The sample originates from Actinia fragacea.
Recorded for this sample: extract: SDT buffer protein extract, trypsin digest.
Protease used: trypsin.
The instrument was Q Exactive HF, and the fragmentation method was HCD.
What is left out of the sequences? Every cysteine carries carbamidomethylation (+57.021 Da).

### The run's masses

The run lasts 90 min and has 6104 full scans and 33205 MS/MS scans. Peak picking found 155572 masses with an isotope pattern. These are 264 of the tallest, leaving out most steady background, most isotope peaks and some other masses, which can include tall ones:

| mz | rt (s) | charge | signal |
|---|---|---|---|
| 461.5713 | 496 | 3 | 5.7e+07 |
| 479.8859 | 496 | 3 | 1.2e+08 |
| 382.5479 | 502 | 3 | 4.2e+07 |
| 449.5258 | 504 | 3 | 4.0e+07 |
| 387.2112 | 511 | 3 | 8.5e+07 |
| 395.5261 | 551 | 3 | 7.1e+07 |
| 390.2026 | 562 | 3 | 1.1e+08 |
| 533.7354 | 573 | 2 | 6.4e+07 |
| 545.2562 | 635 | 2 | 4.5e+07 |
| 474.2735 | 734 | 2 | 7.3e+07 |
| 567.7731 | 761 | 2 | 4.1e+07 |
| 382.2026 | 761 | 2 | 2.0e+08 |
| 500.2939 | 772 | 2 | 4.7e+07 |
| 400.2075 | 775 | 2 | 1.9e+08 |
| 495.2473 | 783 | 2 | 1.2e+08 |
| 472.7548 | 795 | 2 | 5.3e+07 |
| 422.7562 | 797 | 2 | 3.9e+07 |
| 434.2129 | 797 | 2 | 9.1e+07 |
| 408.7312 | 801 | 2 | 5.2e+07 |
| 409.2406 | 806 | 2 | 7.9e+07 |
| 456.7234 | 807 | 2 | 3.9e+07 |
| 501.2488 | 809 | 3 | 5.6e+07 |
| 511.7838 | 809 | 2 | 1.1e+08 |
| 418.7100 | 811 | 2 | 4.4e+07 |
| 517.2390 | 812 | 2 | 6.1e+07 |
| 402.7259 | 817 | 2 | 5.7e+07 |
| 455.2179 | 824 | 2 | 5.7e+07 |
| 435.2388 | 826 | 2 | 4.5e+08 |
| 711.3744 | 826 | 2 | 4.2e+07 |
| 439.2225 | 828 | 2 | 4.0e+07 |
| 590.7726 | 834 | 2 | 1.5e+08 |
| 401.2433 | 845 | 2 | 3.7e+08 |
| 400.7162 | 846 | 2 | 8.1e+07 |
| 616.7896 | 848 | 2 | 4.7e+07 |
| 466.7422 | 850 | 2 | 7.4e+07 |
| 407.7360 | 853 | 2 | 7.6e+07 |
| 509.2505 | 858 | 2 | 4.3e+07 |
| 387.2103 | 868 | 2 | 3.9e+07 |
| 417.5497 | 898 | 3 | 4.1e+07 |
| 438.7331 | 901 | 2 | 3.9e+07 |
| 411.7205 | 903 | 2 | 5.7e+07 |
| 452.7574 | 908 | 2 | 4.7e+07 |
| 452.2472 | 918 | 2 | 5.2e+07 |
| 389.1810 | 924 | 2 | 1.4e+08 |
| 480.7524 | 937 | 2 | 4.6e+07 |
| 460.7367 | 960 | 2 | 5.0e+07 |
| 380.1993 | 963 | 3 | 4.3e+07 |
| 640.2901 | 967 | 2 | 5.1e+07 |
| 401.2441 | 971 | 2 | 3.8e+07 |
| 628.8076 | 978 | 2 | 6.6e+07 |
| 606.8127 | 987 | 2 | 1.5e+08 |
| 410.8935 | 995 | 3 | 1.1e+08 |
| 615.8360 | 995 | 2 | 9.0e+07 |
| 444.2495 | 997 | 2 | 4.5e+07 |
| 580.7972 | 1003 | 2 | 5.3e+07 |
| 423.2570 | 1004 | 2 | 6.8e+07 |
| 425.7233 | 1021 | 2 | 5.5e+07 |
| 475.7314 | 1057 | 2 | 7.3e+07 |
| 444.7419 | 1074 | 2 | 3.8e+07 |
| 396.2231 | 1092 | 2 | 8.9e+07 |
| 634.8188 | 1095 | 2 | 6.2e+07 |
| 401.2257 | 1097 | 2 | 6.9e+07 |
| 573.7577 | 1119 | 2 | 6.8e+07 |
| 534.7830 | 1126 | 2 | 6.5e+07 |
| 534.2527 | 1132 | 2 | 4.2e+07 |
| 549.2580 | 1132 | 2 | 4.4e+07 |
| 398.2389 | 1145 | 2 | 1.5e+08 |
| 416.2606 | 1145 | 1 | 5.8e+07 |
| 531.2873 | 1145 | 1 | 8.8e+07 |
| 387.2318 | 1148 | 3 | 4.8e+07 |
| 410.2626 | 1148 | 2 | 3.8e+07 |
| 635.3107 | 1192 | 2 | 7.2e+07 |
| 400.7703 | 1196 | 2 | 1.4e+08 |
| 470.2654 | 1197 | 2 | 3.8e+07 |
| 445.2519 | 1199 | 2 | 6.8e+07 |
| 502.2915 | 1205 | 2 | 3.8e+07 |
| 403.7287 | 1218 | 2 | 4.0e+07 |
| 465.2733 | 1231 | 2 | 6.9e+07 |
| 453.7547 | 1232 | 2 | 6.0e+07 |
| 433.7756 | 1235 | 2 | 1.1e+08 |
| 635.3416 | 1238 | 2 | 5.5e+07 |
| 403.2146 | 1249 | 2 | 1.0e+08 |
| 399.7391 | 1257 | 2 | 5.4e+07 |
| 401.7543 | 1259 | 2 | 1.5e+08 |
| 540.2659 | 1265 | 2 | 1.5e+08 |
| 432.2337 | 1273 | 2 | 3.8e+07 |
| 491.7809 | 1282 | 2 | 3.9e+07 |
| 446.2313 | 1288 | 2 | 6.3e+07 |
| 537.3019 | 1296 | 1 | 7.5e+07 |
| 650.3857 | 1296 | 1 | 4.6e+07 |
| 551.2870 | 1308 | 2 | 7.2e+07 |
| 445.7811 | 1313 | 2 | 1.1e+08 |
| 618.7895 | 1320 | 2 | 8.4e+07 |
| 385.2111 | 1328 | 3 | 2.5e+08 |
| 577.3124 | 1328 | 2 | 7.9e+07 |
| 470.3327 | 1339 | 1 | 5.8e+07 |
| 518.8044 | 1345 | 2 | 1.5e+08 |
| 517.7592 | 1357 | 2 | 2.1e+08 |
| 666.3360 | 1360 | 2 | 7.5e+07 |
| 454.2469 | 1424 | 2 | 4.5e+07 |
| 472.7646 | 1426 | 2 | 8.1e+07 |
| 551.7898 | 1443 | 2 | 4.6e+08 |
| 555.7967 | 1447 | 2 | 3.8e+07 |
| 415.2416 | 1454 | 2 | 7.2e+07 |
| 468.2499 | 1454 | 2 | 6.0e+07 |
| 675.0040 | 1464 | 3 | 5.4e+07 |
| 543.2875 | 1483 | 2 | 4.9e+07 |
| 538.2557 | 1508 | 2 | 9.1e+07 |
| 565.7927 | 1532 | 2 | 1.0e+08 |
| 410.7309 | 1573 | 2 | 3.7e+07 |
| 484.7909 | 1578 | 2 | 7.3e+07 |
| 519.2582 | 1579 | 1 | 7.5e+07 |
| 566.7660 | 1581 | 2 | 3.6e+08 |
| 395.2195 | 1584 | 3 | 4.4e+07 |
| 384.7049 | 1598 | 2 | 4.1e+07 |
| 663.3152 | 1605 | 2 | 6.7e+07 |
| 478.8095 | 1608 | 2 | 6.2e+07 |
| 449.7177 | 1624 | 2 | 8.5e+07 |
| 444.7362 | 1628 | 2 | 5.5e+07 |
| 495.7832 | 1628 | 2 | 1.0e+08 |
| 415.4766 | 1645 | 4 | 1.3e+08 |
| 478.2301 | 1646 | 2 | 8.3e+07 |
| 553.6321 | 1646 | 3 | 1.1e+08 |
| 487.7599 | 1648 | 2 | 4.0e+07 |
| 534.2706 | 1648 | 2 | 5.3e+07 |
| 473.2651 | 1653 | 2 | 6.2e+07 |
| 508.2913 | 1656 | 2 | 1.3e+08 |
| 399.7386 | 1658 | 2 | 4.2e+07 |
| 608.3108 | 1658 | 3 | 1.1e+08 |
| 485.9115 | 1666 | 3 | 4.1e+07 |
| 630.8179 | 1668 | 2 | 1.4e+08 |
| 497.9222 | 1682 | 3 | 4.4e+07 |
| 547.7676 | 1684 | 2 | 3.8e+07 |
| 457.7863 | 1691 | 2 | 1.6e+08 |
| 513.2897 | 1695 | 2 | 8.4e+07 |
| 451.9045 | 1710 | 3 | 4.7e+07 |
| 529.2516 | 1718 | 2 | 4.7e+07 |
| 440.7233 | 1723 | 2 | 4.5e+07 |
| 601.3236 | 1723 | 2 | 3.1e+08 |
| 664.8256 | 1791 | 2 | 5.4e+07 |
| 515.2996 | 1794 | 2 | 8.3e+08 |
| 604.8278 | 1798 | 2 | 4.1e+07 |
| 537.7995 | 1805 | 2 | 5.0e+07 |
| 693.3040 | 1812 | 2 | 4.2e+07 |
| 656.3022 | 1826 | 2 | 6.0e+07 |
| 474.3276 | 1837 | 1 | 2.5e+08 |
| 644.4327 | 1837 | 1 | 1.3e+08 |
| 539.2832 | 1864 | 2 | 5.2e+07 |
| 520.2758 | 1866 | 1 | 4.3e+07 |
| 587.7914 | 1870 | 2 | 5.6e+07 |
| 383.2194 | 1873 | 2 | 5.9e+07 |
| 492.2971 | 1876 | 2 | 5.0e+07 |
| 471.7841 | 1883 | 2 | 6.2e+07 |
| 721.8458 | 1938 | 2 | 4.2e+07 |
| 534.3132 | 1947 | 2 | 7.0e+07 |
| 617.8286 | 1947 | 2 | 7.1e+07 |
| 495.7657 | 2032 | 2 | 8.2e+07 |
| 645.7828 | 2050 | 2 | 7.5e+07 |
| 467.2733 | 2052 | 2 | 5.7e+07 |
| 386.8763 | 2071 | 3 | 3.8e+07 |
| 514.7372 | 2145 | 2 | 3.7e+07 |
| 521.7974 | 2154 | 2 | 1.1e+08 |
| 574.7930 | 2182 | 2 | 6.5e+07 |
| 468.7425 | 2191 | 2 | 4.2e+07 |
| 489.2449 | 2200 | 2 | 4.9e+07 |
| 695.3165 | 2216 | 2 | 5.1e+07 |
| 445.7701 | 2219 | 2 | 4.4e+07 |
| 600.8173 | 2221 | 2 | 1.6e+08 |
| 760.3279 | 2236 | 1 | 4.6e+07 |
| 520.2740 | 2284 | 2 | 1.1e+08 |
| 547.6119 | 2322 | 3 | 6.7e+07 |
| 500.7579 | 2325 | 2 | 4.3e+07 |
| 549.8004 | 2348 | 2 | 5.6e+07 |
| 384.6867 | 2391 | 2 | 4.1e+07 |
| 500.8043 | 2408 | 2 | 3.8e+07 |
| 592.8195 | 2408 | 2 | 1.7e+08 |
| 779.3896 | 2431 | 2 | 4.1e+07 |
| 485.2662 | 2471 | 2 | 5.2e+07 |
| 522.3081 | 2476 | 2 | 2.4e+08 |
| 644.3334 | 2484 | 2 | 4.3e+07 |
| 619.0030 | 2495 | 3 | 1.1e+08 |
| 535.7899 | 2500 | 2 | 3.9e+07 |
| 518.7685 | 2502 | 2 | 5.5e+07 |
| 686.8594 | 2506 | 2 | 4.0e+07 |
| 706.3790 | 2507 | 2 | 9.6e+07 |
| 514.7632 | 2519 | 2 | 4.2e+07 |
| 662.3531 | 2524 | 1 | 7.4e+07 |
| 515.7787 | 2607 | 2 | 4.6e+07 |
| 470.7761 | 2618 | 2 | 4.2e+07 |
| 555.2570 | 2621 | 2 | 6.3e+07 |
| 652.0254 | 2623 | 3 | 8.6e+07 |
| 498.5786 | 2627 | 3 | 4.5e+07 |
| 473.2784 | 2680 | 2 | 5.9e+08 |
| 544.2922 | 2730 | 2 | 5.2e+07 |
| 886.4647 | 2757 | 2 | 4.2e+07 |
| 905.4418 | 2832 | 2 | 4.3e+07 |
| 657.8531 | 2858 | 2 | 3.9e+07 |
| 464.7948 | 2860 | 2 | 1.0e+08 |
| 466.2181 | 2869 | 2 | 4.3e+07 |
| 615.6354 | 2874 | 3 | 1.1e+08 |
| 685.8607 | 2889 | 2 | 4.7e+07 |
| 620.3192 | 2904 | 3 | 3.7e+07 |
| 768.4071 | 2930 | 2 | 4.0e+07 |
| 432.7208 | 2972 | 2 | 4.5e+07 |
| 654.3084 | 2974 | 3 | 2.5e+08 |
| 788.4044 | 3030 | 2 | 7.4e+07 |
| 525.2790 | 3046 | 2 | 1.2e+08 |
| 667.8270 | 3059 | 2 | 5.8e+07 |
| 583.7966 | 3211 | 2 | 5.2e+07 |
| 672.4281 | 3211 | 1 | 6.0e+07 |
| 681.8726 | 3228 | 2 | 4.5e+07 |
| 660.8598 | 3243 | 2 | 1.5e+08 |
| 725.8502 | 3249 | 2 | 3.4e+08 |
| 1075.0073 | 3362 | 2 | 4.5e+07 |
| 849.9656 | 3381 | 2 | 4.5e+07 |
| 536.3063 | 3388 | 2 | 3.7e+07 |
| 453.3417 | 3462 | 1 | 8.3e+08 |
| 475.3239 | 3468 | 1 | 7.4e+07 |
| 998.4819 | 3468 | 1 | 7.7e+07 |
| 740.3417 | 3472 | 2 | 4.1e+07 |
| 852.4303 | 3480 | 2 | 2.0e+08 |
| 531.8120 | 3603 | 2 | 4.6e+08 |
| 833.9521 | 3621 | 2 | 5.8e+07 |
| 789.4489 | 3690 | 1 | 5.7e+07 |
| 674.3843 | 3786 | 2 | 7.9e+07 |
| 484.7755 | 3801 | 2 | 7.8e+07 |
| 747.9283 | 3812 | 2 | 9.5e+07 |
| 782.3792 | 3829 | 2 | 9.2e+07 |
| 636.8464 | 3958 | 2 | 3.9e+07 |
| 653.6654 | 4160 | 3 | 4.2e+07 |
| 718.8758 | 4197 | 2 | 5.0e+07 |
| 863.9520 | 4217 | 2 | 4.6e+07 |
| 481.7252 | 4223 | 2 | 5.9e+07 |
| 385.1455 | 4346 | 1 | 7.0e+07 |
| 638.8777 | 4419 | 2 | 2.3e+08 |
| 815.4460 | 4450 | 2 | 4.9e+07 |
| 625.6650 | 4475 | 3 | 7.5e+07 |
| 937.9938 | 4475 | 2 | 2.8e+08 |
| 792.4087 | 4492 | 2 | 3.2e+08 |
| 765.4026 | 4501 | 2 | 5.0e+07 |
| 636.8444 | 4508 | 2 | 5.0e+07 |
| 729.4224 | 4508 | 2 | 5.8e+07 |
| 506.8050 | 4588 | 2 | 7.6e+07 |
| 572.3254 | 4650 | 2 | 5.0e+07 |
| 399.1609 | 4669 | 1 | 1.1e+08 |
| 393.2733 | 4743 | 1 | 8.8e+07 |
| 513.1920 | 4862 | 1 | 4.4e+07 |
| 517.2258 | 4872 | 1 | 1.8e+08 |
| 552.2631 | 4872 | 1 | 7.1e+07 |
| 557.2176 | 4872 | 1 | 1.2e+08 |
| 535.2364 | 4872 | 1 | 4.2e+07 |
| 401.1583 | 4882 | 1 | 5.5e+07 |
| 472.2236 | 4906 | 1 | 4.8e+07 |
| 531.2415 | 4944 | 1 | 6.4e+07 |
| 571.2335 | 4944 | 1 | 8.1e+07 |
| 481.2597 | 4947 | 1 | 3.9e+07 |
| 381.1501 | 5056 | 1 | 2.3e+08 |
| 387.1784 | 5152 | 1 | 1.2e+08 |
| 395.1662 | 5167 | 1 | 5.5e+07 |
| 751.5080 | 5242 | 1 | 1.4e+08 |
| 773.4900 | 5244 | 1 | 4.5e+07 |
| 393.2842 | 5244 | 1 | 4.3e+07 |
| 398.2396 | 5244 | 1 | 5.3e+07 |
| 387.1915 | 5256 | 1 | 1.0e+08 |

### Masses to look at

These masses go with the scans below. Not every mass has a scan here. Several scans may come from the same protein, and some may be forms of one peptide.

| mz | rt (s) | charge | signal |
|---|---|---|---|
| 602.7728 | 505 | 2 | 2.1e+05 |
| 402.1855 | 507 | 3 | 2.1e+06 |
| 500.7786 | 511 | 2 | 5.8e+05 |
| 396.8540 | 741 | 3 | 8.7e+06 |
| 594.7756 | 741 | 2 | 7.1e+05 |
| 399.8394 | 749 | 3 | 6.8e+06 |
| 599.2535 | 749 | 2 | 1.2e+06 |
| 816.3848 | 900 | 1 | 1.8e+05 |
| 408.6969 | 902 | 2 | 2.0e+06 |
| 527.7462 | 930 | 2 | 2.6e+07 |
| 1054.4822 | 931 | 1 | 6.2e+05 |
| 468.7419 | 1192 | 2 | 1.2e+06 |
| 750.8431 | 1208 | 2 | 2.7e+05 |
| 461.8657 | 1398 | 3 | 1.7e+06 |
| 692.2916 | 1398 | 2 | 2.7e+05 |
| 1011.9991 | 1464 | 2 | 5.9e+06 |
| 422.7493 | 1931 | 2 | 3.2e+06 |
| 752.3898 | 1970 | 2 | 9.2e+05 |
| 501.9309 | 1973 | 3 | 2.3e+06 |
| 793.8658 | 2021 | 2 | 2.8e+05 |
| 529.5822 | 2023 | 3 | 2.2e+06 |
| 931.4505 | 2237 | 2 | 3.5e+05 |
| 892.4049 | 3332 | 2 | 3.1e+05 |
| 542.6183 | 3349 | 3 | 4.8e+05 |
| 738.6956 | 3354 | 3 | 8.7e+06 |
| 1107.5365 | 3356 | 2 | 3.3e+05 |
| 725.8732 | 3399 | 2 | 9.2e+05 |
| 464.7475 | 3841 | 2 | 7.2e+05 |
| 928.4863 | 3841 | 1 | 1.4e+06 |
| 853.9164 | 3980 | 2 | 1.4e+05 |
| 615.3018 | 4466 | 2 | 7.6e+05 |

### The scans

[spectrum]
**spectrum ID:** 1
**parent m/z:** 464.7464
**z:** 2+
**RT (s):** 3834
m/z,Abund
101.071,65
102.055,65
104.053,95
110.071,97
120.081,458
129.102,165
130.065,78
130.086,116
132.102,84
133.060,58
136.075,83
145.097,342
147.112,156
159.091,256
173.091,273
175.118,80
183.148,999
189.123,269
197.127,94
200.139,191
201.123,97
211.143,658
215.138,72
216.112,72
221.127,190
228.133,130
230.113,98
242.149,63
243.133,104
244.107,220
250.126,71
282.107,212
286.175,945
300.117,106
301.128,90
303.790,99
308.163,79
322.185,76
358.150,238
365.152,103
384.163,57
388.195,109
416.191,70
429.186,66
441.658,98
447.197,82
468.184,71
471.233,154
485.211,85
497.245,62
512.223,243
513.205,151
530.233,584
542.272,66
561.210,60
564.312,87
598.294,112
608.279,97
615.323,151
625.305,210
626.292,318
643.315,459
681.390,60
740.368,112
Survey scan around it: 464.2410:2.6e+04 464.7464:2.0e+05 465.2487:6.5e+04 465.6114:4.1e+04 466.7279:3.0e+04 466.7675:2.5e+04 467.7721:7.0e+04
Fragment assignments:
y2 189.123
y3 286.175
b2 173.091
b3 230.113
b4 416.191
b5 530.233
b6 643.315
b7 740.368
b5-H2O 512.223
b5-NH3 513.205
b6-H2O 625.305
b6-NH3 626.292
a2 145.097
a4 388.195
a6 615.323
int GWN 358.150
int AGWN 429.186
int GWNI 471.233
imm(W) 159.091
Rank 1: TAGWNIPIG [0.99]
From: Melanotransferrin-like (LOC116303713, A0A6P8IS45, Actinia tenebrosa)

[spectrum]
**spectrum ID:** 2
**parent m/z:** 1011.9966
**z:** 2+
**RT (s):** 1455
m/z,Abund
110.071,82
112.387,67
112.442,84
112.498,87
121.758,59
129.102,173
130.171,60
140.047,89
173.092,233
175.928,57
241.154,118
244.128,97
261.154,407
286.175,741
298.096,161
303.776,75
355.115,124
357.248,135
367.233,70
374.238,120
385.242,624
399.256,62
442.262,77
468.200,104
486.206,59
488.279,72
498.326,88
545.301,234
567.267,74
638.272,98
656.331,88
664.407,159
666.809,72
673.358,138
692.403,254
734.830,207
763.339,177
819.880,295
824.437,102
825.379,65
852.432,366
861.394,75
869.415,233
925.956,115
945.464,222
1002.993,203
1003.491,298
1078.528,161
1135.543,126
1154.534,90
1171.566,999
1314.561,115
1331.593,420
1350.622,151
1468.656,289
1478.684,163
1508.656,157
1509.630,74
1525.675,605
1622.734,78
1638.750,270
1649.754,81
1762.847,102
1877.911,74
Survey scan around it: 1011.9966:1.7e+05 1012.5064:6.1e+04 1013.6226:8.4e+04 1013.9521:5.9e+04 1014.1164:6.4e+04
Fragment assignments: no ion series assigned
Rank 1: no confident match

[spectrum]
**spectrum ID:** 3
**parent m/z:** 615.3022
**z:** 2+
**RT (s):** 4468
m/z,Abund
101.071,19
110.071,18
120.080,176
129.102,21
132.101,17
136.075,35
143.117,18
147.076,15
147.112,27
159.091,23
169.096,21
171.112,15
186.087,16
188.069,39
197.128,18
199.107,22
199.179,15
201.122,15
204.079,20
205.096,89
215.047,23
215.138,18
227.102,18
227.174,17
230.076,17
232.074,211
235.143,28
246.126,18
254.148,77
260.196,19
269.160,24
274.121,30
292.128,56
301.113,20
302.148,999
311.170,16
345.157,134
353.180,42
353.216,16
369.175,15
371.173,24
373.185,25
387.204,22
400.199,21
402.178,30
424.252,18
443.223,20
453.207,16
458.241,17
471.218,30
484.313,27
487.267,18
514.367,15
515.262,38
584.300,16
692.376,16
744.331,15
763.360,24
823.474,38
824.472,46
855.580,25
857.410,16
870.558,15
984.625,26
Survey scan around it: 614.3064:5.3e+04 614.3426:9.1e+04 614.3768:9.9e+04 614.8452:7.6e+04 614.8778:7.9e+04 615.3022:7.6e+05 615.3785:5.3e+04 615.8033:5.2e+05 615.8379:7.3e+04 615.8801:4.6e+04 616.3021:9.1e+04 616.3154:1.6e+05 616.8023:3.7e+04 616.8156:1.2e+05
Fragment assignments:
y1 205.096
y2 302.148
y3 373.185
b2 232.074
b3 345.157
b4 458.241
b5 515.262
b9 857.410
a2 204.079
a5 487.267
int IG-CO 143.117
int AP 169.096
int IG 171.112
int GGA 186.087
int II-CO 199.179
int II 227.174
int DGG 230.076
int CI-CO 246.126
int CI 274.121
int DGGA 301.113
int CII 387.204
imm(W) 159.091
Rank 1: ACIIGLDGGAPW [0.99]
From: Profilin (LOC116295971, A0A6P8HWP0, Actinia tenebrosa)

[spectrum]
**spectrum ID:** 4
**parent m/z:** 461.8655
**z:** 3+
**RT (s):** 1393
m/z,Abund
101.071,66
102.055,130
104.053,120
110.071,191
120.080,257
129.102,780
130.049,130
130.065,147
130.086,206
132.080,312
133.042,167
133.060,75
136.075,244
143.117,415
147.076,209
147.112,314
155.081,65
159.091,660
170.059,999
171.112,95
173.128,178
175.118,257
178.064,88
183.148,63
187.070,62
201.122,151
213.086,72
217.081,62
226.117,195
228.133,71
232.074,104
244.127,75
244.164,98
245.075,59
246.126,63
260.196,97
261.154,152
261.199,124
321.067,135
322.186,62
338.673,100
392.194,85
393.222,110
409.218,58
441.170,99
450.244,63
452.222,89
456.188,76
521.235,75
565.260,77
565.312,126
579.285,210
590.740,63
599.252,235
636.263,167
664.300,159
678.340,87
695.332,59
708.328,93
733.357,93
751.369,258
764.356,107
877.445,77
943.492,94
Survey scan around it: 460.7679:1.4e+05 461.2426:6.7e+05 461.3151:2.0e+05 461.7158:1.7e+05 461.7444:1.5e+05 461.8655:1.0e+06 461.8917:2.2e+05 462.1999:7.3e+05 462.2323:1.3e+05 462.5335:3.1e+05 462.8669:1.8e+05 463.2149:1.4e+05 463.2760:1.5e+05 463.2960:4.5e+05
Fragment assignments:
y1 147.112
y2 261.154
y3 392.194
y4 521.235
y5 636.263
y6 764.356
y7 877.445
y9++ 599.252
y1-H2O 129.102
y1-NH3 130.086
y2-NH3 244.127
y9-NH3++ 590.740
precursor-NH3+++ 456.188
imm(E) 102.055
imm(M) 104.053
imm(C(cam)) 133.042
imm(W) 159.091
Rank 1: WCCIKDEMNK [0.99]
From: Melanotransferrin-like (LOC116303713, A0A6P8IS45, Actinia tenebrosa)

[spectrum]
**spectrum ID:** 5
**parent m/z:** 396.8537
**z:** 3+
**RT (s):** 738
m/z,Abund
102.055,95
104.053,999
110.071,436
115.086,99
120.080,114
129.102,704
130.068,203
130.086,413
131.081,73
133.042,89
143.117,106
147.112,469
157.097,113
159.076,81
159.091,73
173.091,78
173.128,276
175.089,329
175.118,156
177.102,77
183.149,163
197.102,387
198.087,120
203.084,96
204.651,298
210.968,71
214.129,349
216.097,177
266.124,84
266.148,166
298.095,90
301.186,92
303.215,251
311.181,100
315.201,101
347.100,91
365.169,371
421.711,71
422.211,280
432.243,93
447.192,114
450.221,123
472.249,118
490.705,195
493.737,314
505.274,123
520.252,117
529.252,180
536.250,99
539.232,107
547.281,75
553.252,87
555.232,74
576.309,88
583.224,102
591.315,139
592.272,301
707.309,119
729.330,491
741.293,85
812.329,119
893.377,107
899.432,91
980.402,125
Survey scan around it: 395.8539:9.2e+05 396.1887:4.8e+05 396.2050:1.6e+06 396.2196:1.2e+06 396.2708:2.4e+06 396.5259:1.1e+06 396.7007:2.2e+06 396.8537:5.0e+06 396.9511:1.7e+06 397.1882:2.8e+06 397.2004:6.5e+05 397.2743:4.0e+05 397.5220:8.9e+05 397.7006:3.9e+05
Fragment assignments:
y1 147.112
y4 432.243
y5 592.272
y6 729.330
y6++ 365.169
y7++ 421.711
y8 899.432
y8++ 450.221
y9++ 493.737
y10++ 529.252
b2 203.084
y1-H2O 129.102
y1-NH3 130.086
y10-H2O++ 520.252
a2 175.089
int AS-CO 131.081
int GV 157.097
int AS 159.076
int ASG-H2O 198.087
int ASG 216.097
int HC 298.095
int CEG 347.100
imm(E) 102.055
imm(M) 104.053
imm(H) 110.071
imm(C(cam)) 133.042
Rank 1: MASGIHCEGVK [0.99]
From: Profilin (LOC116295971, A0A6P8HWP0, Actinia tenebrosa)

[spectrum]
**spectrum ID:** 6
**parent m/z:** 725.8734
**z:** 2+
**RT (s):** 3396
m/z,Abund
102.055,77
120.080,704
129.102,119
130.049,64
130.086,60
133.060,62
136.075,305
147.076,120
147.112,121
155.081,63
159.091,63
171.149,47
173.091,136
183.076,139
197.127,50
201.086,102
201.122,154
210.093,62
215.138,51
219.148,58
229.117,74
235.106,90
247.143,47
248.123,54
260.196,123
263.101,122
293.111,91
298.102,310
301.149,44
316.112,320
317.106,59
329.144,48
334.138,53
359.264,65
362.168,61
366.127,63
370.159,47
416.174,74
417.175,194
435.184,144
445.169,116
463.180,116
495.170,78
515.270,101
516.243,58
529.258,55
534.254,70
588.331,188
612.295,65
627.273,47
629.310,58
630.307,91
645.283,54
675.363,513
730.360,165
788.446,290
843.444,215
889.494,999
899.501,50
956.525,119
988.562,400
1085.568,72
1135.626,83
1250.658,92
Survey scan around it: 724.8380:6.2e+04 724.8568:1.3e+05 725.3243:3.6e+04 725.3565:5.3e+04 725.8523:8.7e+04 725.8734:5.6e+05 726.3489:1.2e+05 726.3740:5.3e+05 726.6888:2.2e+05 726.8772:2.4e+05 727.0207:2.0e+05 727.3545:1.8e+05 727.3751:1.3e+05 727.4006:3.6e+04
Fragment assignments:
y1 147.112
y2 260.196
y3 359.264
y6 588.331
y7 675.363
y8 788.446
y9 889.494
y10 988.562
y11 1135.626
y12 1250.658
b2 201.086
b3 316.112
b4 463.180
y1-H2O 129.102
y1-NH3 130.086
b2-H2O 183.076
b3-H2O 298.102
b4-H2O 445.169
b6-H2O 645.283
a1 102.055
a2 173.091
a4 435.184
int TL-H2O 197.127
int VT 201.122
int TL 215.138
int FV-CO 219.148
int DF-CO 235.106
int FV 247.143
int DF 263.101
int SGGD 317.106
int GGDV 329.144
int ADF 334.138
int DFV 362.168
imm(F) 120.080
Rank 1: EADFVTLSGGDVLK [0.99]
From: Melanotransferrin-like (LOC116303713, A0A6P8IS45, Actinia tenebrosa)

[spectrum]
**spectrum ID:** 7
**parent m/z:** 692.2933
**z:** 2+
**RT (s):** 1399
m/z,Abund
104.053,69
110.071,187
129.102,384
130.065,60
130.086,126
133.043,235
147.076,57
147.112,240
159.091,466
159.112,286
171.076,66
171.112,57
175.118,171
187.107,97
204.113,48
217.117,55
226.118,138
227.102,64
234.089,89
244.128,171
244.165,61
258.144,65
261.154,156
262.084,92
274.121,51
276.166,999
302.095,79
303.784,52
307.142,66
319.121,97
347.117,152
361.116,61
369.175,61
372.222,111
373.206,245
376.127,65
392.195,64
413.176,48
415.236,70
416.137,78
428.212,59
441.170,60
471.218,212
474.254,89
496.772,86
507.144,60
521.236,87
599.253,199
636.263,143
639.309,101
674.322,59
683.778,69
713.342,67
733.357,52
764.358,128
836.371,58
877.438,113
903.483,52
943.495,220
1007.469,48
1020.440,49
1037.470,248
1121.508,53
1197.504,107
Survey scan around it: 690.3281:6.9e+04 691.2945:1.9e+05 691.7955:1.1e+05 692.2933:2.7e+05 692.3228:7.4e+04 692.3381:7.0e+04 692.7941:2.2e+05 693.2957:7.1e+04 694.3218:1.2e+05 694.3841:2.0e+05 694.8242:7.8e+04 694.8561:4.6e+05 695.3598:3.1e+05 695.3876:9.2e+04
Same neutral mass as scan 4, in a different charge state and at about the same time. Recurring here: that scan's y1, y2, y3, y4, y5, y6, y7 and y9++.
Fragment assignments:
y1 147.112
y2 261.154
y3 392.195
y4 521.236
y5 636.263
y6 764.358
y7 877.438
y8 1037.470
y9 1197.504
y9++ 599.253
b2 347.117
b3 507.144
y1-H2O 129.102
y1-NH3 130.086
y2-NH3 244.128
y8-NH3 1020.440
a2 319.121
precursor-NH3++ 683.778
imm(M) 104.053
imm(C(cam)) 133.043
imm(W) 159.091
Rank 1: WCCIKDEMNK [0.99]
From: Melanotransferrin-like (LOC116303713, A0A6P8IS45, Actinia tenebrosa)

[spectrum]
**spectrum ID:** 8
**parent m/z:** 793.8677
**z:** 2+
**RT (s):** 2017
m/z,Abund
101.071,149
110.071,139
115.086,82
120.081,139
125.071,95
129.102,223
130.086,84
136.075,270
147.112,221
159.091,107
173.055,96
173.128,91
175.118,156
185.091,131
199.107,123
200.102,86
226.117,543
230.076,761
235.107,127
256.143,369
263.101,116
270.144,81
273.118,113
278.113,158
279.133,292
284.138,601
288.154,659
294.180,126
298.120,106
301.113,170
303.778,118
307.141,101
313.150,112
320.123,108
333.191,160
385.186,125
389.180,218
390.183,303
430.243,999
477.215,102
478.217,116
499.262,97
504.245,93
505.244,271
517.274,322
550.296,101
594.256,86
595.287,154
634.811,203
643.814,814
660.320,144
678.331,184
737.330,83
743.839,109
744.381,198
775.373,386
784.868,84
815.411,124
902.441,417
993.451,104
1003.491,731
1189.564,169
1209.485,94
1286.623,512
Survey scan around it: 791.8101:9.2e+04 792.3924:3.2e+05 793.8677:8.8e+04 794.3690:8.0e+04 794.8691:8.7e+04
Fragment assignments:
y1 147.112
y2 294.180
y5 550.296
y7 744.381
y8 815.411
y9 902.441
y10 1003.491
y11 1189.564
y11++ 595.287
y12 1286.623
y12++ 643.814
b2 173.055
b3 230.076
b4 301.113
y1-H2O 129.102
y1-NH3 130.086
y12-H2O++ 634.811
a4 273.118
precursor-H2O++ 784.868
int GAP 226.117
int PWT 385.186
imm(H) 110.071
imm(F) 120.081
imm(W) 159.091
Rank 1: DGGAPWTSAGHANAFK [0.99]
From: Profilin (LOC116295971, A0A6P8HWP0, Actinia tenebrosa)

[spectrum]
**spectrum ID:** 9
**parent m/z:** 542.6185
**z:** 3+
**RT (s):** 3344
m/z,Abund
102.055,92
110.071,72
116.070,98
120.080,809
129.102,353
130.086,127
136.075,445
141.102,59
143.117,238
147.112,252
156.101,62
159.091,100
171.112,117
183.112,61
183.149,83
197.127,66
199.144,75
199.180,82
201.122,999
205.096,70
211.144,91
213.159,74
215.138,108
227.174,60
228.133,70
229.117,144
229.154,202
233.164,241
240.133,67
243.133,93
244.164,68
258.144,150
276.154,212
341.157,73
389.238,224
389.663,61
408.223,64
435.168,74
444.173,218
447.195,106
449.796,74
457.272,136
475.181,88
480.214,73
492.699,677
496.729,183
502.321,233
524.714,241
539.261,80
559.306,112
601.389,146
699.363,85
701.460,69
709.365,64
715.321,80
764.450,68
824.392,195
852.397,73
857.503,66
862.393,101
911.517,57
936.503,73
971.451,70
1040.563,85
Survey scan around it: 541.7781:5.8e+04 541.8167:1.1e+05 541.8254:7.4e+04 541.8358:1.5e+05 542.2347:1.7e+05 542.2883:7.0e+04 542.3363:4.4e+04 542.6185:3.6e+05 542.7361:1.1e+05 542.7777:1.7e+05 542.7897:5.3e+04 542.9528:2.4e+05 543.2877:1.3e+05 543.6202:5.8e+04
Fragment assignments:
y1 147.112
y2 276.154
y3 389.238
y4 502.321
y5 601.389
y6 764.450
y7 911.517
y8 1040.563
y11++ 699.363
b2 229.117
b6 715.321
b7 862.393
y1-H2O 129.102
y1-NH3 130.086
y2-H2O 258.144
a2 201.122
int II-CO 199.180
int VI 213.159
int IE-CO 215.138
int II 227.174
int IN 228.133
int IE 243.133
imm(E) 102.055
imm(F) 120.080
imm(Y) 136.075
Rank 1: DINDKEFYVIIEK [0.99]
From: ZP domain-containing protein-like isoform X1 (LOC116301747, A0A6P8IIX6, Actinia tenebrosa)

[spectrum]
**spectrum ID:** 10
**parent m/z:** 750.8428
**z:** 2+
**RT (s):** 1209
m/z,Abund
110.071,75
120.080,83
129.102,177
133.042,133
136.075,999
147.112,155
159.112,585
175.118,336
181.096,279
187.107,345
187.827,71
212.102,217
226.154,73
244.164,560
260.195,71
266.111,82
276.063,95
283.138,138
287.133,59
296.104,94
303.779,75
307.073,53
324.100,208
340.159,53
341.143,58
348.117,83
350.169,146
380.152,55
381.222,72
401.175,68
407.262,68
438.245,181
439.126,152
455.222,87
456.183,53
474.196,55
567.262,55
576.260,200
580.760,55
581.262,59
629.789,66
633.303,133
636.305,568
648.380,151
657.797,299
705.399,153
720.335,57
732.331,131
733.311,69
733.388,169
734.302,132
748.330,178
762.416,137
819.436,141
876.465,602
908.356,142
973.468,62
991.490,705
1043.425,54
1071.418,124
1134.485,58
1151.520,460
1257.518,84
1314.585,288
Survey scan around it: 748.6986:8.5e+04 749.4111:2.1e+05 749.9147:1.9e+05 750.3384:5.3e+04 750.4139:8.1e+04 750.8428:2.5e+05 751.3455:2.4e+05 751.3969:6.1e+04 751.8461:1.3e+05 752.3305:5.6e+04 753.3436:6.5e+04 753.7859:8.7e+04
Fragment assignments:
y1 147.112
y2 244.164
y3 381.222
y4 438.245
y6 648.380
y7 705.399
y8 762.416
y9 819.436
y10 876.465
y11 991.490
y12 1151.520
y12++ 576.260
y13 1314.585
y13++ 657.797
b2 187.107
b3 350.169
b13 1257.518
y1-H2O 129.102
y2-H2O 226.154
y12-NH3 1134.485
y12-H2O++ 567.262
a2 159.112
int GGP 212.102
int CD 276.063
int YC-CO 296.104
int YC 324.100
int YCD 439.126
imm(H) 110.071
imm(C(cam)) 133.042
imm(Y) 136.075
Rank 1: SVYCDGGGGPLGHPK [0.90]
From: NADH dehydrogenase [ubiquinone] iron-sulfur protein 6, mitochondrial (LOC116296604, A0A6P8I700, Actinia tenebrosa)

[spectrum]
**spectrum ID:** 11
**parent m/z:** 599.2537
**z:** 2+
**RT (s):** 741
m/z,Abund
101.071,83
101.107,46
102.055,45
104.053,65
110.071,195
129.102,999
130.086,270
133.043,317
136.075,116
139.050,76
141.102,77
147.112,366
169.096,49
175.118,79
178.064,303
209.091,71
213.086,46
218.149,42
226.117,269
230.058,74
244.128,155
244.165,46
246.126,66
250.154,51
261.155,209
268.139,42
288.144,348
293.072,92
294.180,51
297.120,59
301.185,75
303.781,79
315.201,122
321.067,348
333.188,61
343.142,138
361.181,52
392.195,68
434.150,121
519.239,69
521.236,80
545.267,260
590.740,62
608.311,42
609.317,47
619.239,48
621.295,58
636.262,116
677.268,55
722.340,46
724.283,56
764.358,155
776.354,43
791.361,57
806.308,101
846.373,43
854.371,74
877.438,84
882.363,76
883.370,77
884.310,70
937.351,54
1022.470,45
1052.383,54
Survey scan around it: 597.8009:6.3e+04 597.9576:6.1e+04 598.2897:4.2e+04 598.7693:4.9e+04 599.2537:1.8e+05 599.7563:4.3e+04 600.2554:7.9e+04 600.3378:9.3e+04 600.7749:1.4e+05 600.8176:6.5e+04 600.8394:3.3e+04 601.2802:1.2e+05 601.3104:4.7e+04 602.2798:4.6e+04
Compared with scan 7, the neutral mass is about 186.08 Da lighter. Recurring here: that scan's y1, y2, y3, y4, y5, y6 and y7. Shifted by that mass: scan 7's b3 to 321.067 (b2 here).
Fragment assignments:
y1 147.112
y2 261.155
y3 392.195
y4 521.236
y5 636.262
y6 764.358
y7 877.438
y8++ 519.239
b2 321.067
b3 434.150
b5 677.268
b6 806.308
b7 937.351
y1-H2O 129.102
y1-NH3 130.086
y2-NH3 244.128
y5-NH3 619.239
a1 133.043
a2 293.072
precursor-NH3++ 590.740
imm(K) 101.107
imm(E) 102.055
imm(M) 104.053
Rank 1: CCIKDEMNK [0.99]
From: Melanotransferrin-like (LOC116303713, A0A6P8IS45, Actinia tenebrosa)

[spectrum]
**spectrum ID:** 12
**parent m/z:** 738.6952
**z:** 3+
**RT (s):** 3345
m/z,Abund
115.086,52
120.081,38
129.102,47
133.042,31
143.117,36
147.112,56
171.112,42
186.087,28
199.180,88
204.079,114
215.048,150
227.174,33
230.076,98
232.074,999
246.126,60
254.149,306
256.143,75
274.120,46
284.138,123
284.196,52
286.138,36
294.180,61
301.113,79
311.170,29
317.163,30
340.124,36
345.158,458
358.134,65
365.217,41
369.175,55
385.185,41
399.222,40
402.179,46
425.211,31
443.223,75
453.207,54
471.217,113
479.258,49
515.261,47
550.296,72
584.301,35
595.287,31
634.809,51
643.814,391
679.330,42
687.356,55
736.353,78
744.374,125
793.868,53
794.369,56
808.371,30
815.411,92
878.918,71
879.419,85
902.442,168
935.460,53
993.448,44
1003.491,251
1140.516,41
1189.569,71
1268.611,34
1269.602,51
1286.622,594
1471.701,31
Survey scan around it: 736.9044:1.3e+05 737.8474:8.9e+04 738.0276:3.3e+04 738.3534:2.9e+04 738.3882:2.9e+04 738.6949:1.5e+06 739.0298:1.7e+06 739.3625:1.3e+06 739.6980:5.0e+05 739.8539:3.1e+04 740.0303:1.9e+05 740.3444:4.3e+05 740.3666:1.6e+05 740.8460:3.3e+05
Relative to scan 8, the neutral mass is about 627.34 Da heavier. Recurring here: scan 8's y7, y8, y9, y10, y11, y11++, y12 and y12++.
Fragment assignments:
y1 147.112
y2 294.180
y3 365.217
y4 479.258
y5 550.296
y6 687.356
y7 744.374
y8 815.411
y9 902.442
y10 1003.491
y11 1189.569
y11++ 595.287
y12 1286.622
y12++ 643.814
y13++ 679.330
y15 1471.701
y15++ 736.353
y16++ 793.868
y18++ 878.918
y19++ 935.460
b2 232.074
b3 345.158
b5 515.261
y1-H2O 129.102
y12-H2O 1268.611
y12-NH3 1269.602
y12-H2O++ 634.809
a2 204.079
a3 317.163
int IG-CO 143.117
int IG 171.112
int AN 186.087
int II-CO 199.180
int II 227.174
int DGG 230.076
int CI-CO 246.126
int PW-CO 256.143
int CI 274.120
int PW 284.138
int IIG 284.196
int GLD 286.138
int DGGA 301.113
int PWT 385.185
int IGLD 399.222
imm(F) 120.081
imm(C(cam)) 133.042
y16++ 13C 794.369
y18++ 13C 879.419
Rank 1: ACIIGLDGGAPWTSAGHANAFK [0.99]
From: Profilin (LOC116295971, A0A6P8HWP0, Actinia tenebrosa)

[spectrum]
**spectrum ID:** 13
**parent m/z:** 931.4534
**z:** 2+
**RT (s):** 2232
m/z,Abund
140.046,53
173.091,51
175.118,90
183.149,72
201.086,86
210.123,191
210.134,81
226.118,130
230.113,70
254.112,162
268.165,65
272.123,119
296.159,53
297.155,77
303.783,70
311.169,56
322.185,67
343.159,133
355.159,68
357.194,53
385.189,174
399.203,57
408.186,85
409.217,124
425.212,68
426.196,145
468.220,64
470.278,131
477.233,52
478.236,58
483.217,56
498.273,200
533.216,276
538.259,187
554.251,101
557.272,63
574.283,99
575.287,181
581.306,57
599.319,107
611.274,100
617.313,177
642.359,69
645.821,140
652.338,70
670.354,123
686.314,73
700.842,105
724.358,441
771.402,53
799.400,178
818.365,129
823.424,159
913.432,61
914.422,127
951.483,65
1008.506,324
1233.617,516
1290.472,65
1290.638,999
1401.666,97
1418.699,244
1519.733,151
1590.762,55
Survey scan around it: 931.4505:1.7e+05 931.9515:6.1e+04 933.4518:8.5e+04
Fragment assignments:
y1 175.118
y2 322.185
y3 409.217
y4 538.259
y6 724.358
y7 823.424
y8 951.483
y9 1008.506
y11 1233.617
y11++ 617.313
y12 1290.638
y12++ 645.821
y13 1418.699
y14 1519.733
b2 201.086
b3 272.123
b4 343.159
y13-NH3 1401.666
y13-H2O++ 700.842
b3-H2O 254.112
b5-H2O 426.196
b6-H2O 554.251
b7-H2O 611.274
a2 173.091
int PQ 226.118
int TQ 230.113
Rank 1: EAAATQGPQGQVSVESFR [0.99]
From: EF-hand domain-containing family member B-like (LOC116293404, A0A6P8HLR3, Actinia tenebrosa)

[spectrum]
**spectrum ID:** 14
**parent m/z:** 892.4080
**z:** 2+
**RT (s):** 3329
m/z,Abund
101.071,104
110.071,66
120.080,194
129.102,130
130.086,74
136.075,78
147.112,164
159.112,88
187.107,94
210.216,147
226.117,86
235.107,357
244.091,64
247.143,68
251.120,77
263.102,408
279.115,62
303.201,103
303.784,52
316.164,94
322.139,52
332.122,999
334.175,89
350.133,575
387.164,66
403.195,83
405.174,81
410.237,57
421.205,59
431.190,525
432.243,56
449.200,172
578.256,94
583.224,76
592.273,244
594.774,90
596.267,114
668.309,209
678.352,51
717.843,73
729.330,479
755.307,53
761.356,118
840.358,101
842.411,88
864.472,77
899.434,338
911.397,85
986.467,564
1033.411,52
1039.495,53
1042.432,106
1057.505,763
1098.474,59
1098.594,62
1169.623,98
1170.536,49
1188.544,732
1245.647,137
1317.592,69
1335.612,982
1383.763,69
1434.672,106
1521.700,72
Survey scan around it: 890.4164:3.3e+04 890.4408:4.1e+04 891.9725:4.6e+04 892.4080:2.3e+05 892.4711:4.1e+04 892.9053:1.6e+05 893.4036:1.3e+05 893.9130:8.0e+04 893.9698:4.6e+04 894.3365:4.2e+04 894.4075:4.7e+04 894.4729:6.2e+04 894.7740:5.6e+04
Against scan 5, this peptide measures about 595.26 Da heavier. The peaks in common include that scan's y1, y4, y5, y6 and y8.
Fragment assignments:
y1 147.112
y3 303.201
y4 432.243
y5 592.273
y6 729.330
y7 842.411
y8 899.434
y9 986.467
y10 1057.505
y11 1188.544
y11++ 594.774
y12 1335.612
y12++ 668.309
y13 1434.672
y13++ 717.843
y14 1521.700
y14++ 761.356
b2 263.102
b3 350.133
b4 449.200
b5 596.267
y1-H2O 129.102
y1-NH3 130.086
y10-H2O 1039.495
y11-H2O 1170.536
y12-H2O 1317.592
b3-H2O 332.122
b4-H2O 431.190
b5-H2O 578.256
a2 235.107
a3 322.139
a4 421.205
int SV-CO 159.112
int SV 187.107
int VF 247.143
int FM-CO 251.120
int FM 279.115
int FSV-H2O 316.164
int FSV 334.175
imm(H) 110.071
imm(F) 120.080
Rank 1: DFSVFMASGIHCEGVK [0.99]
From: Profilin (LOC116295971, A0A6P8HWP0, Actinia tenebrosa)

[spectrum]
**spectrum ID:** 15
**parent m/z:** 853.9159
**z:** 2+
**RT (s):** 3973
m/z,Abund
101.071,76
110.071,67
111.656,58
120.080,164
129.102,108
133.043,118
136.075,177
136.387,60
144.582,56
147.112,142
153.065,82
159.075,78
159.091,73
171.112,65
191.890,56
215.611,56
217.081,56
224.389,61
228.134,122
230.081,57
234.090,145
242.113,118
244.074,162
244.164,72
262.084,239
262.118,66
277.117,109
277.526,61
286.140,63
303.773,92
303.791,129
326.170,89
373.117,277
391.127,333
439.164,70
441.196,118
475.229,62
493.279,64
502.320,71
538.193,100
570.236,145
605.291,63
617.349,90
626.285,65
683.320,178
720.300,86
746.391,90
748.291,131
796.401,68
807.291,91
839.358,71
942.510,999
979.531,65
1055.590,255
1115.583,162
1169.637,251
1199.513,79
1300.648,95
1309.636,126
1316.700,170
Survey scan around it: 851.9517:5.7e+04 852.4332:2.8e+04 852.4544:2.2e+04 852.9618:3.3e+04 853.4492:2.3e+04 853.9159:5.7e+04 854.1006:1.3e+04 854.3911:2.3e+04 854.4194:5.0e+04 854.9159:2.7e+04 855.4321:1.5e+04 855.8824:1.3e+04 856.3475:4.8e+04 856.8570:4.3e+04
Fragment assignments:
y1 147.112
y4 502.320
y5 617.349
y6 746.391
y8 942.510
y9 1055.590
y10 1169.637
y11 1316.700
b2 262.084
b3 391.127
b4 538.193
y1-H2O 129.102
b2-H2O 244.074
b3-H2O 373.117
b6-NH3 748.291
a1 133.043
a2 234.090
int NL 228.134
int FN 262.118
int EF 277.117
int PVE 326.170
int PVED 441.196
int PVEDE 570.236
int PVEDEL 683.320
imm(F) 120.080
Rank 1: CTEFNLPVEDELLK [0.99]
From: EF-hand domain-containing family member B-like (LOC116293404, A0A6P8HLR3, Actinia tenebrosa)

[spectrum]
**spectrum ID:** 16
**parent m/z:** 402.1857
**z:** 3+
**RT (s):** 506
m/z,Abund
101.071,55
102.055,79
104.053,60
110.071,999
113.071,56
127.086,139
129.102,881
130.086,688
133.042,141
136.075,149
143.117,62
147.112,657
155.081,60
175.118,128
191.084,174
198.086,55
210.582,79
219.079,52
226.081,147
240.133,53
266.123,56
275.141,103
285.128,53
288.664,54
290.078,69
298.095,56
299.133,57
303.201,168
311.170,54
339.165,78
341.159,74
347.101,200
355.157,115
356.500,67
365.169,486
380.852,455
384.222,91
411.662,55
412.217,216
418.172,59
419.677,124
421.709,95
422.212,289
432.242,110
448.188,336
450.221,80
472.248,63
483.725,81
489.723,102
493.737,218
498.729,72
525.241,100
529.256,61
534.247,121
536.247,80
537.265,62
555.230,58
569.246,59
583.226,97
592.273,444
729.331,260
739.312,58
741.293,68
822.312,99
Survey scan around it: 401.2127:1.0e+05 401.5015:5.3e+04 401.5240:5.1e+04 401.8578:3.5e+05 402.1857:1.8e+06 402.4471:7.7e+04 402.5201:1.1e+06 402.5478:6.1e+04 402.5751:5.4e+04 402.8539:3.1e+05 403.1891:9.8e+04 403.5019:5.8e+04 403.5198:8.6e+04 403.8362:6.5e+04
Relative to scan 5, this peptide measures about 16.00 Da heavier. Recurring here: scan 5's y4, y5, y6, y6++, y7++, y8++, y9++ and y10++. Moved by the same mass: that scan's b2 to 219.079.
Fragment assignments:
y1 147.112
y3 303.201
y4 432.242
y5 592.273
y6 729.331
y6++ 365.169
y7++ 421.709
y8++ 450.221
y9++ 493.737
y10++ 529.256
b2 219.079
y1-H2O 129.102
y1-NH3 130.086
b2-CH4SO 155.081
b4-CH4SO 299.133
b5-CH4SO 412.217
a2 191.084
precursor-CH4SO+++ 380.852
int CE 290.078
int HC 298.095
int CEG 347.101
imm(E) 102.055
imm(M) 104.053
imm(H) 110.071
imm(C(cam)) 133.042
Rank 1: M[+15.9949]ASGIHCEGVK [0.99]
From: Profilin (LOC116295971, A0A6P8HWP0, Actinia tenebrosa)

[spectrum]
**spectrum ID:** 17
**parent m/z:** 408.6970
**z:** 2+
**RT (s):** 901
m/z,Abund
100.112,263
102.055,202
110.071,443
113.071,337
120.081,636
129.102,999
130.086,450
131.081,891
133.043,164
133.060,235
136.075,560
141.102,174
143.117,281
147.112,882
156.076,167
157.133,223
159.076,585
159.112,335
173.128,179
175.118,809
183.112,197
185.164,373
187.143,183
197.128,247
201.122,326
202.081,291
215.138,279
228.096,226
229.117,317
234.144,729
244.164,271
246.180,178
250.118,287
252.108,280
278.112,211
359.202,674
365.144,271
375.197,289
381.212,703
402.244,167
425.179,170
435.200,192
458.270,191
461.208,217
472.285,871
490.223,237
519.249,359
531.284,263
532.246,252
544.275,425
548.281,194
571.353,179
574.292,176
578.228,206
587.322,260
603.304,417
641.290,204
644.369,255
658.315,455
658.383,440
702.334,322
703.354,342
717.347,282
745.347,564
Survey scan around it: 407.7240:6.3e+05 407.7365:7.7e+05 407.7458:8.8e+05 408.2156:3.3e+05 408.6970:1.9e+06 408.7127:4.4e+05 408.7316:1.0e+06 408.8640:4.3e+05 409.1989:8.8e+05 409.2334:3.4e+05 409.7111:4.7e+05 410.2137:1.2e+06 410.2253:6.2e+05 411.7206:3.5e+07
Fragment assignments:
y1 147.112
y2 234.144
y3 381.212
y4 544.275
y5 658.315
y6 745.347
b2 159.076
y1-H2O 129.102
y1-NH3 130.086
y5-NH3 641.290
a2 131.081
int SNY 365.144
int NYF 425.179
imm(F) 120.081
imm(Y) 136.075
Rank 1: ASNYFSK [0.99]
From: Melanotransferrin-like (LOC116303713, A0A6P8IS45, Actinia tenebrosa)

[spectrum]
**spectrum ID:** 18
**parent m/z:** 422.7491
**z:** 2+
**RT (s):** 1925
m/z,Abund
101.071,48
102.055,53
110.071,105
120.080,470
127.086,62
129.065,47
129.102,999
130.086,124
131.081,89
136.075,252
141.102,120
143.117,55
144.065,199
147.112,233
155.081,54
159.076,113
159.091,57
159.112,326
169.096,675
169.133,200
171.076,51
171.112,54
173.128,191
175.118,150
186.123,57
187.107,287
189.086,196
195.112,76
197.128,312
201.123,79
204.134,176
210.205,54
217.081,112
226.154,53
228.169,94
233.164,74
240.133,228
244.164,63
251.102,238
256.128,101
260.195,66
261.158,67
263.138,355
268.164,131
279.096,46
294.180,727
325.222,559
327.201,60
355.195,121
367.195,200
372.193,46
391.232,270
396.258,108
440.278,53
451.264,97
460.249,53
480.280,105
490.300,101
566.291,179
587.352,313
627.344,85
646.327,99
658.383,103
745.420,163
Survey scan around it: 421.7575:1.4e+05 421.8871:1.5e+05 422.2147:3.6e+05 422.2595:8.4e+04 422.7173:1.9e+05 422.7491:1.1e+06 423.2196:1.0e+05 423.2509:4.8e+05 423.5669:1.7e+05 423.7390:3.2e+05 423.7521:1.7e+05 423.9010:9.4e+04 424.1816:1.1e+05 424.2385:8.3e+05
Fragment assignments:
y2 263.138
y3 391.232
y4 490.300
y5 587.352
y5++ 294.180
y6 658.383
y7 745.420
b2 187.107
b4 355.195
b2-H2O 169.096
b3-H2O 240.133
a2 159.112
a4 327.201
int SAP 256.128
int APV 268.164
int PVK 325.222
int APVK 396.258
imm(F) 120.080
Rank 1: VSAPVKPF [0.99]
From: ZP domain-containing protein-like isoform X1 (LOC116301747, A0A6P8IIX6, Actinia tenebrosa)

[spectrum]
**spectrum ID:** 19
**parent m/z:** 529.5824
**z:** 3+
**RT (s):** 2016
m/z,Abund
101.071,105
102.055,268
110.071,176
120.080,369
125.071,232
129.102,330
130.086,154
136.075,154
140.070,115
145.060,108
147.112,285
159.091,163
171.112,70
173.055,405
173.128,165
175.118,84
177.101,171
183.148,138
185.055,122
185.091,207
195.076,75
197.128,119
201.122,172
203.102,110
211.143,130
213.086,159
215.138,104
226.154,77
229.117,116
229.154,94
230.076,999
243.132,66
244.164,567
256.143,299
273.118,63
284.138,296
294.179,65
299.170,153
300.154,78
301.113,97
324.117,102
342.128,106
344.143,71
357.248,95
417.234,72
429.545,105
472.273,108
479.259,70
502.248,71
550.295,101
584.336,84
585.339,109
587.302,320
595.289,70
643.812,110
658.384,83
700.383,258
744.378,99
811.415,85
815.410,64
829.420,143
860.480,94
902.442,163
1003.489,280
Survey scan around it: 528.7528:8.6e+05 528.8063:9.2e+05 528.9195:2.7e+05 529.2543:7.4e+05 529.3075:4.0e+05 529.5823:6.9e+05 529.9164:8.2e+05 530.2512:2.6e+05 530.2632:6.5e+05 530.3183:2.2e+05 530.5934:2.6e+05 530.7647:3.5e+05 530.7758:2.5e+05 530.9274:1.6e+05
Same neutral mass as scan 8, in a different charge state and at about the same time. Recurring here: scan 8's y2, y5, y7, y8, y9, y10, y11++ and y12++.
Fragment assignments:
y1 147.112
y2 294.179
y4 479.259
y5 550.295
y7 744.378
y8 815.410
y9 902.442
y10 1003.489
y10++ 502.248
y11++ 595.289
y12++ 643.812
b2 173.055
b3 230.076
b4 301.113
y1-H2O 129.102
y1-NH3 130.086
a2 145.060
a4 273.118
imm(H) 110.071
imm(F) 120.080
imm(W) 159.091
Rank 1: DGGAPWTSAGHANAFK [0.99]
From: Profilin (LOC116295971, A0A6P8HWP0, Actinia tenebrosa)

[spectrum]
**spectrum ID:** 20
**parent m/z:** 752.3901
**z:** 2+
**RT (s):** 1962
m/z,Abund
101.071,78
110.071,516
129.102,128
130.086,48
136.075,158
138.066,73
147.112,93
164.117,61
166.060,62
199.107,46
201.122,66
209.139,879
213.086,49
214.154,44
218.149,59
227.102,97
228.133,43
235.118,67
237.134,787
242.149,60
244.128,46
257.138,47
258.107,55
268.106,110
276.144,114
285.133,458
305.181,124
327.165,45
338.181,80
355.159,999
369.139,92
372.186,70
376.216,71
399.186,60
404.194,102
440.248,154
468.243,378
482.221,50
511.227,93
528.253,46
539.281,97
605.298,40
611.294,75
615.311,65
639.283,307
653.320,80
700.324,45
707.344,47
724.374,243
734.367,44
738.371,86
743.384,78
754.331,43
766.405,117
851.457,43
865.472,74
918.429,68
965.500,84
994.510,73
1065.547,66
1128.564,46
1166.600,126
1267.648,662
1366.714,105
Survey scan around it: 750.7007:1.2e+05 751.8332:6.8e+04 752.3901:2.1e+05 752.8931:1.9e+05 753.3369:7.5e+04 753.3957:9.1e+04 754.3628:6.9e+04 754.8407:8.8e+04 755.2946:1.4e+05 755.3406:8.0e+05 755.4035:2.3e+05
Fragment assignments:
y1 147.112
y2 218.149
y3 305.181
y4 376.216
y5 539.281
y6 653.320
y7 766.405
y8 865.472
y9 994.510
y10 1065.547
y11 1166.600
y12 1267.648
y13 1366.714
b2 237.134
b3 338.181
b7 738.371
b8 851.457
b9 965.500
b10 1128.564
y1-H2O 129.102
y1-NH3 130.086
y2-NH3 201.122
a2 209.139
precursor-H2O++ 743.384
int LN 228.133
imm(H) 110.071
imm(Y) 136.075
Rank 1: HVTTAEVLNYASAK [0.99]
From: Melanotransferrin-like (LOC116303713, A0A6P8IS45, Actinia tenebrosa)

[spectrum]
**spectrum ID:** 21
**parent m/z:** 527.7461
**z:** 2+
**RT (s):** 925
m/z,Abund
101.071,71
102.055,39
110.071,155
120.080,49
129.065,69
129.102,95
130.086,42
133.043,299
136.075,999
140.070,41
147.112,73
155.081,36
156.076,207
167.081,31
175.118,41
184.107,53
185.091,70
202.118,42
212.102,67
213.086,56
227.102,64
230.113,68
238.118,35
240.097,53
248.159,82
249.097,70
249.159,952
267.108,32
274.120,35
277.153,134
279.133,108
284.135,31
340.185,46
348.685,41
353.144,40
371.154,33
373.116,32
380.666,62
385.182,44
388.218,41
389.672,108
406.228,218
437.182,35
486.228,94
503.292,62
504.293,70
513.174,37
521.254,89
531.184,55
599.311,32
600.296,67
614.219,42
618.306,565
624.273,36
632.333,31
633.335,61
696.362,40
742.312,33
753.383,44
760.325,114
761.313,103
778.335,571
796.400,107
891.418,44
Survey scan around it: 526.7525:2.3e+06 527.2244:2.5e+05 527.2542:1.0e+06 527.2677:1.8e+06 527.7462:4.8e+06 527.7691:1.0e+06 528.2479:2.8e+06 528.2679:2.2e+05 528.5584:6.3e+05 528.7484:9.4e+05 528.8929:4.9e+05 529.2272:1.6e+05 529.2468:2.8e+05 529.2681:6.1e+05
Fragment assignments:
y1 147.112
y2 248.159
y4 406.228
y5 521.254
y6 618.306
y7 778.335
y7++ 389.672
y8 891.418
b2 277.153
b3 437.182
y1-H2O 129.102
y1-NH3 130.086
y4-H2O 388.218
y6-H2O 600.296
y7-H2O 760.325
y7-NH3 761.313
y7-H2O++ 380.666
a2 249.159
int PD-CO 185.091
int PD 213.086
int IC 274.120
int PDGT 371.154
int CPD 373.116
imm(C(cam)) 133.043
imm(Y) 136.075
Rank 1: YICPDGTTK [0.99]
From: Melanotransferrin-like (LOC116303713, A0A6P8IS45, Actinia tenebrosa)

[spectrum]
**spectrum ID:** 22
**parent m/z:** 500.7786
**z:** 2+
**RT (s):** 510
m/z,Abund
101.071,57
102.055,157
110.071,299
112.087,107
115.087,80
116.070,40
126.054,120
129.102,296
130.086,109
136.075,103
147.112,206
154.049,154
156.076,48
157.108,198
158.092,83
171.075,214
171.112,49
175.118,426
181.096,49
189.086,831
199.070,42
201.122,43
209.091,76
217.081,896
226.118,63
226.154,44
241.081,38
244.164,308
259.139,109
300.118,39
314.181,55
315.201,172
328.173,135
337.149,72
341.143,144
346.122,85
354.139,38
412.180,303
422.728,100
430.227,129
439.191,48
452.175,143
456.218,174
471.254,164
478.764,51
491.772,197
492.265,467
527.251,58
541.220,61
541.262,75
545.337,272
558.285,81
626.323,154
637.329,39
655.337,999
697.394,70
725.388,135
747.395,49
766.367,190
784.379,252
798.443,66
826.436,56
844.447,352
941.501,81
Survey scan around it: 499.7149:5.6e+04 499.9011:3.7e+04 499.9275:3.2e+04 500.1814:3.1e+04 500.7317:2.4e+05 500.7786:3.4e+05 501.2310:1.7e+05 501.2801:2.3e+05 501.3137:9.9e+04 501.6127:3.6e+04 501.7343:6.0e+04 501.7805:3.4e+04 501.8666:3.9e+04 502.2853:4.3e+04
Fragment assignments:
y1 175.118
y5 545.337
y7 747.395
y8 844.447
y8++ 422.728
b4 456.218
b5 527.251
b6 626.323
b7 725.388
b8 826.436
y1-H2O 157.108
y1-NH3 158.092
y2-NH3 259.139
b4-NH3 439.191
a7 697.394
a8 798.443
precursor-H2O++ 491.772
precursor-NH3++ 492.265
int PSN[+0.9840] 300.118
imm(R-NH3) 112.087
Rank 1: RPSN[+0.9840]AVVTR [0.98]
From: Melanotransferrin-like (LOC116303713, A0A6P8IS45, Actinia tenebrosa)

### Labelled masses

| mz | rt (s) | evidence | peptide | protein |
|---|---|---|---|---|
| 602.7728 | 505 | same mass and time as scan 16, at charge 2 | M[+15.9949]ASGIHCEGVK | Profilin (A0A6P8HWP0) |
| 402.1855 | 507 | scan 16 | M[+15.9949]ASGIHCEGVK | Profilin (A0A6P8HWP0) |
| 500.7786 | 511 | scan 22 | RPSN[+0.9840]AVVTR | Melanotransferrin-like (A0A6P8IS45) |
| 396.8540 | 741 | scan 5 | MASGIHCEGVK | Profilin (A0A6P8HWP0) |
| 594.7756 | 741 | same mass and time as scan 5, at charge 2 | MASGIHCEGVK | Profilin (A0A6P8HWP0) |
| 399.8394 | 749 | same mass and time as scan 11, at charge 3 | CCIKDEMNK | Melanotransferrin-like (A0A6P8IS45) |
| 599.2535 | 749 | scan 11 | CCIKDEMNK | Melanotransferrin-like (A0A6P8IS45) |
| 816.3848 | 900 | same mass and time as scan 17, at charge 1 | ASNYFSK | Melanotransferrin-like (A0A6P8IS45) |
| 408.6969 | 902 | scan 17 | ASNYFSK | Melanotransferrin-like (A0A6P8IS45) |
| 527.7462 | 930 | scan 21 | YICPDGTTK | Melanotransferrin-like (A0A6P8IS45) |
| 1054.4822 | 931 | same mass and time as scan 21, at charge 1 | YICPDGTTK | Melanotransferrin-like (A0A6P8IS45) |
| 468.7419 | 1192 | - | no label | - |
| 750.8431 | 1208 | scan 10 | SVYCDGGGGPLGHPK | NADH dehydrogenase [ubiquinone] iron-sulfur protein 6, mitochondrial (A0A6P8I700) |
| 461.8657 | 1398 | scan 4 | WCCIKDEMNK | Melanotransferrin-like (A0A6P8IS45) |
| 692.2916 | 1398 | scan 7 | WCCIKDEMNK | Melanotransferrin-like (A0A6P8IS45) |
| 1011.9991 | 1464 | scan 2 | no label | - |
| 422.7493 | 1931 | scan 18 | VSAPVKPF | ZP domain-containing protein-like isoform X1 (A0A6P8IIX6) |
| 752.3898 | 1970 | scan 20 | HVTTAEVLNYASAK | Melanotransferrin-like (A0A6P8IS45) |
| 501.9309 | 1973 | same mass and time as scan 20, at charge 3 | HVTTAEVLNYASAK | Melanotransferrin-like (A0A6P8IS45) |
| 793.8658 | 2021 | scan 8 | DGGAPWTSAGHANAFK | Profilin (A0A6P8HWP0) |
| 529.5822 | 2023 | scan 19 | DGGAPWTSAGHANAFK | Profilin (A0A6P8HWP0) |
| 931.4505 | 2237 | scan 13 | EAAATQGPQGQVSVESFR | EF-hand domain-containing family member B-like (A0A6P8HLR3) |
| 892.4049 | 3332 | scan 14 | DFSVFMASGIHCEGVK | Profilin (A0A6P8HWP0) |
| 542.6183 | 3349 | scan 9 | DINDKEFYVIIEK | ZP domain-containing protein-like isoform X1 (A0A6P8IIX6) |
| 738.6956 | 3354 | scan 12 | ACIIGLDGGAPWTSAGHANAFK | Profilin (A0A6P8HWP0) |
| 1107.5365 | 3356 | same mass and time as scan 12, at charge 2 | ACIIGLDGGAPWTSAGHANAFK | Profilin (A0A6P8HWP0) |
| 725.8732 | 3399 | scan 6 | EADFVTLSGGDVLK | Melanotransferrin-like (A0A6P8IS45) |
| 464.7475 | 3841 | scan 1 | TAGWNIPIG | Melanotransferrin-like (A0A6P8IS45) |
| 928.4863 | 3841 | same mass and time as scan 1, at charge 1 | TAGWNIPIG | Melanotransferrin-like (A0A6P8IS45) |
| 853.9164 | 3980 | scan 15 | CTEFNLPVEDELLK | EF-hand domain-containing family member B-like (A0A6P8HLR3) |
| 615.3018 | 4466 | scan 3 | ACIIGLDGGAPW | Profilin (A0A6P8HWP0) |

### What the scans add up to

- Scans 1, 4, 6, 7, 11, 17, 20, 21 and 22: 8 peptides of Melanotransferrin-like (LOC116303713, A0A6P8IS45, Actinia tenebrosa). These scans cover residues 26-35, 76-89, 142-150, 170-176, 232-245, 254-262 and 277-285 of its 395 residues.
- Scans 3, 5, 8, 12, 14, 16 and 19: 5 peptides of Profilin (LOC116295971, A0A6P8HWP0, Actinia tenebrosa). These scans cover residues 26-47 and 64-79 of its 140 residues.
- Scans 9 and 18: 2 peptides of ZP domain-containing protein-like isoform X1 (LOC116301747, A0A6P8IIX6, Actinia tenebrosa). These scans cover residues 319-326 and 510-522 of its 666 residues.
- Scans 13 and 15: 2 peptides of EF-hand domain-containing family member B-like (LOC116293404, A0A6P8HLR3, Actinia tenebrosa). These scans cover residues 344-357 and 524-541 of its 558 residues.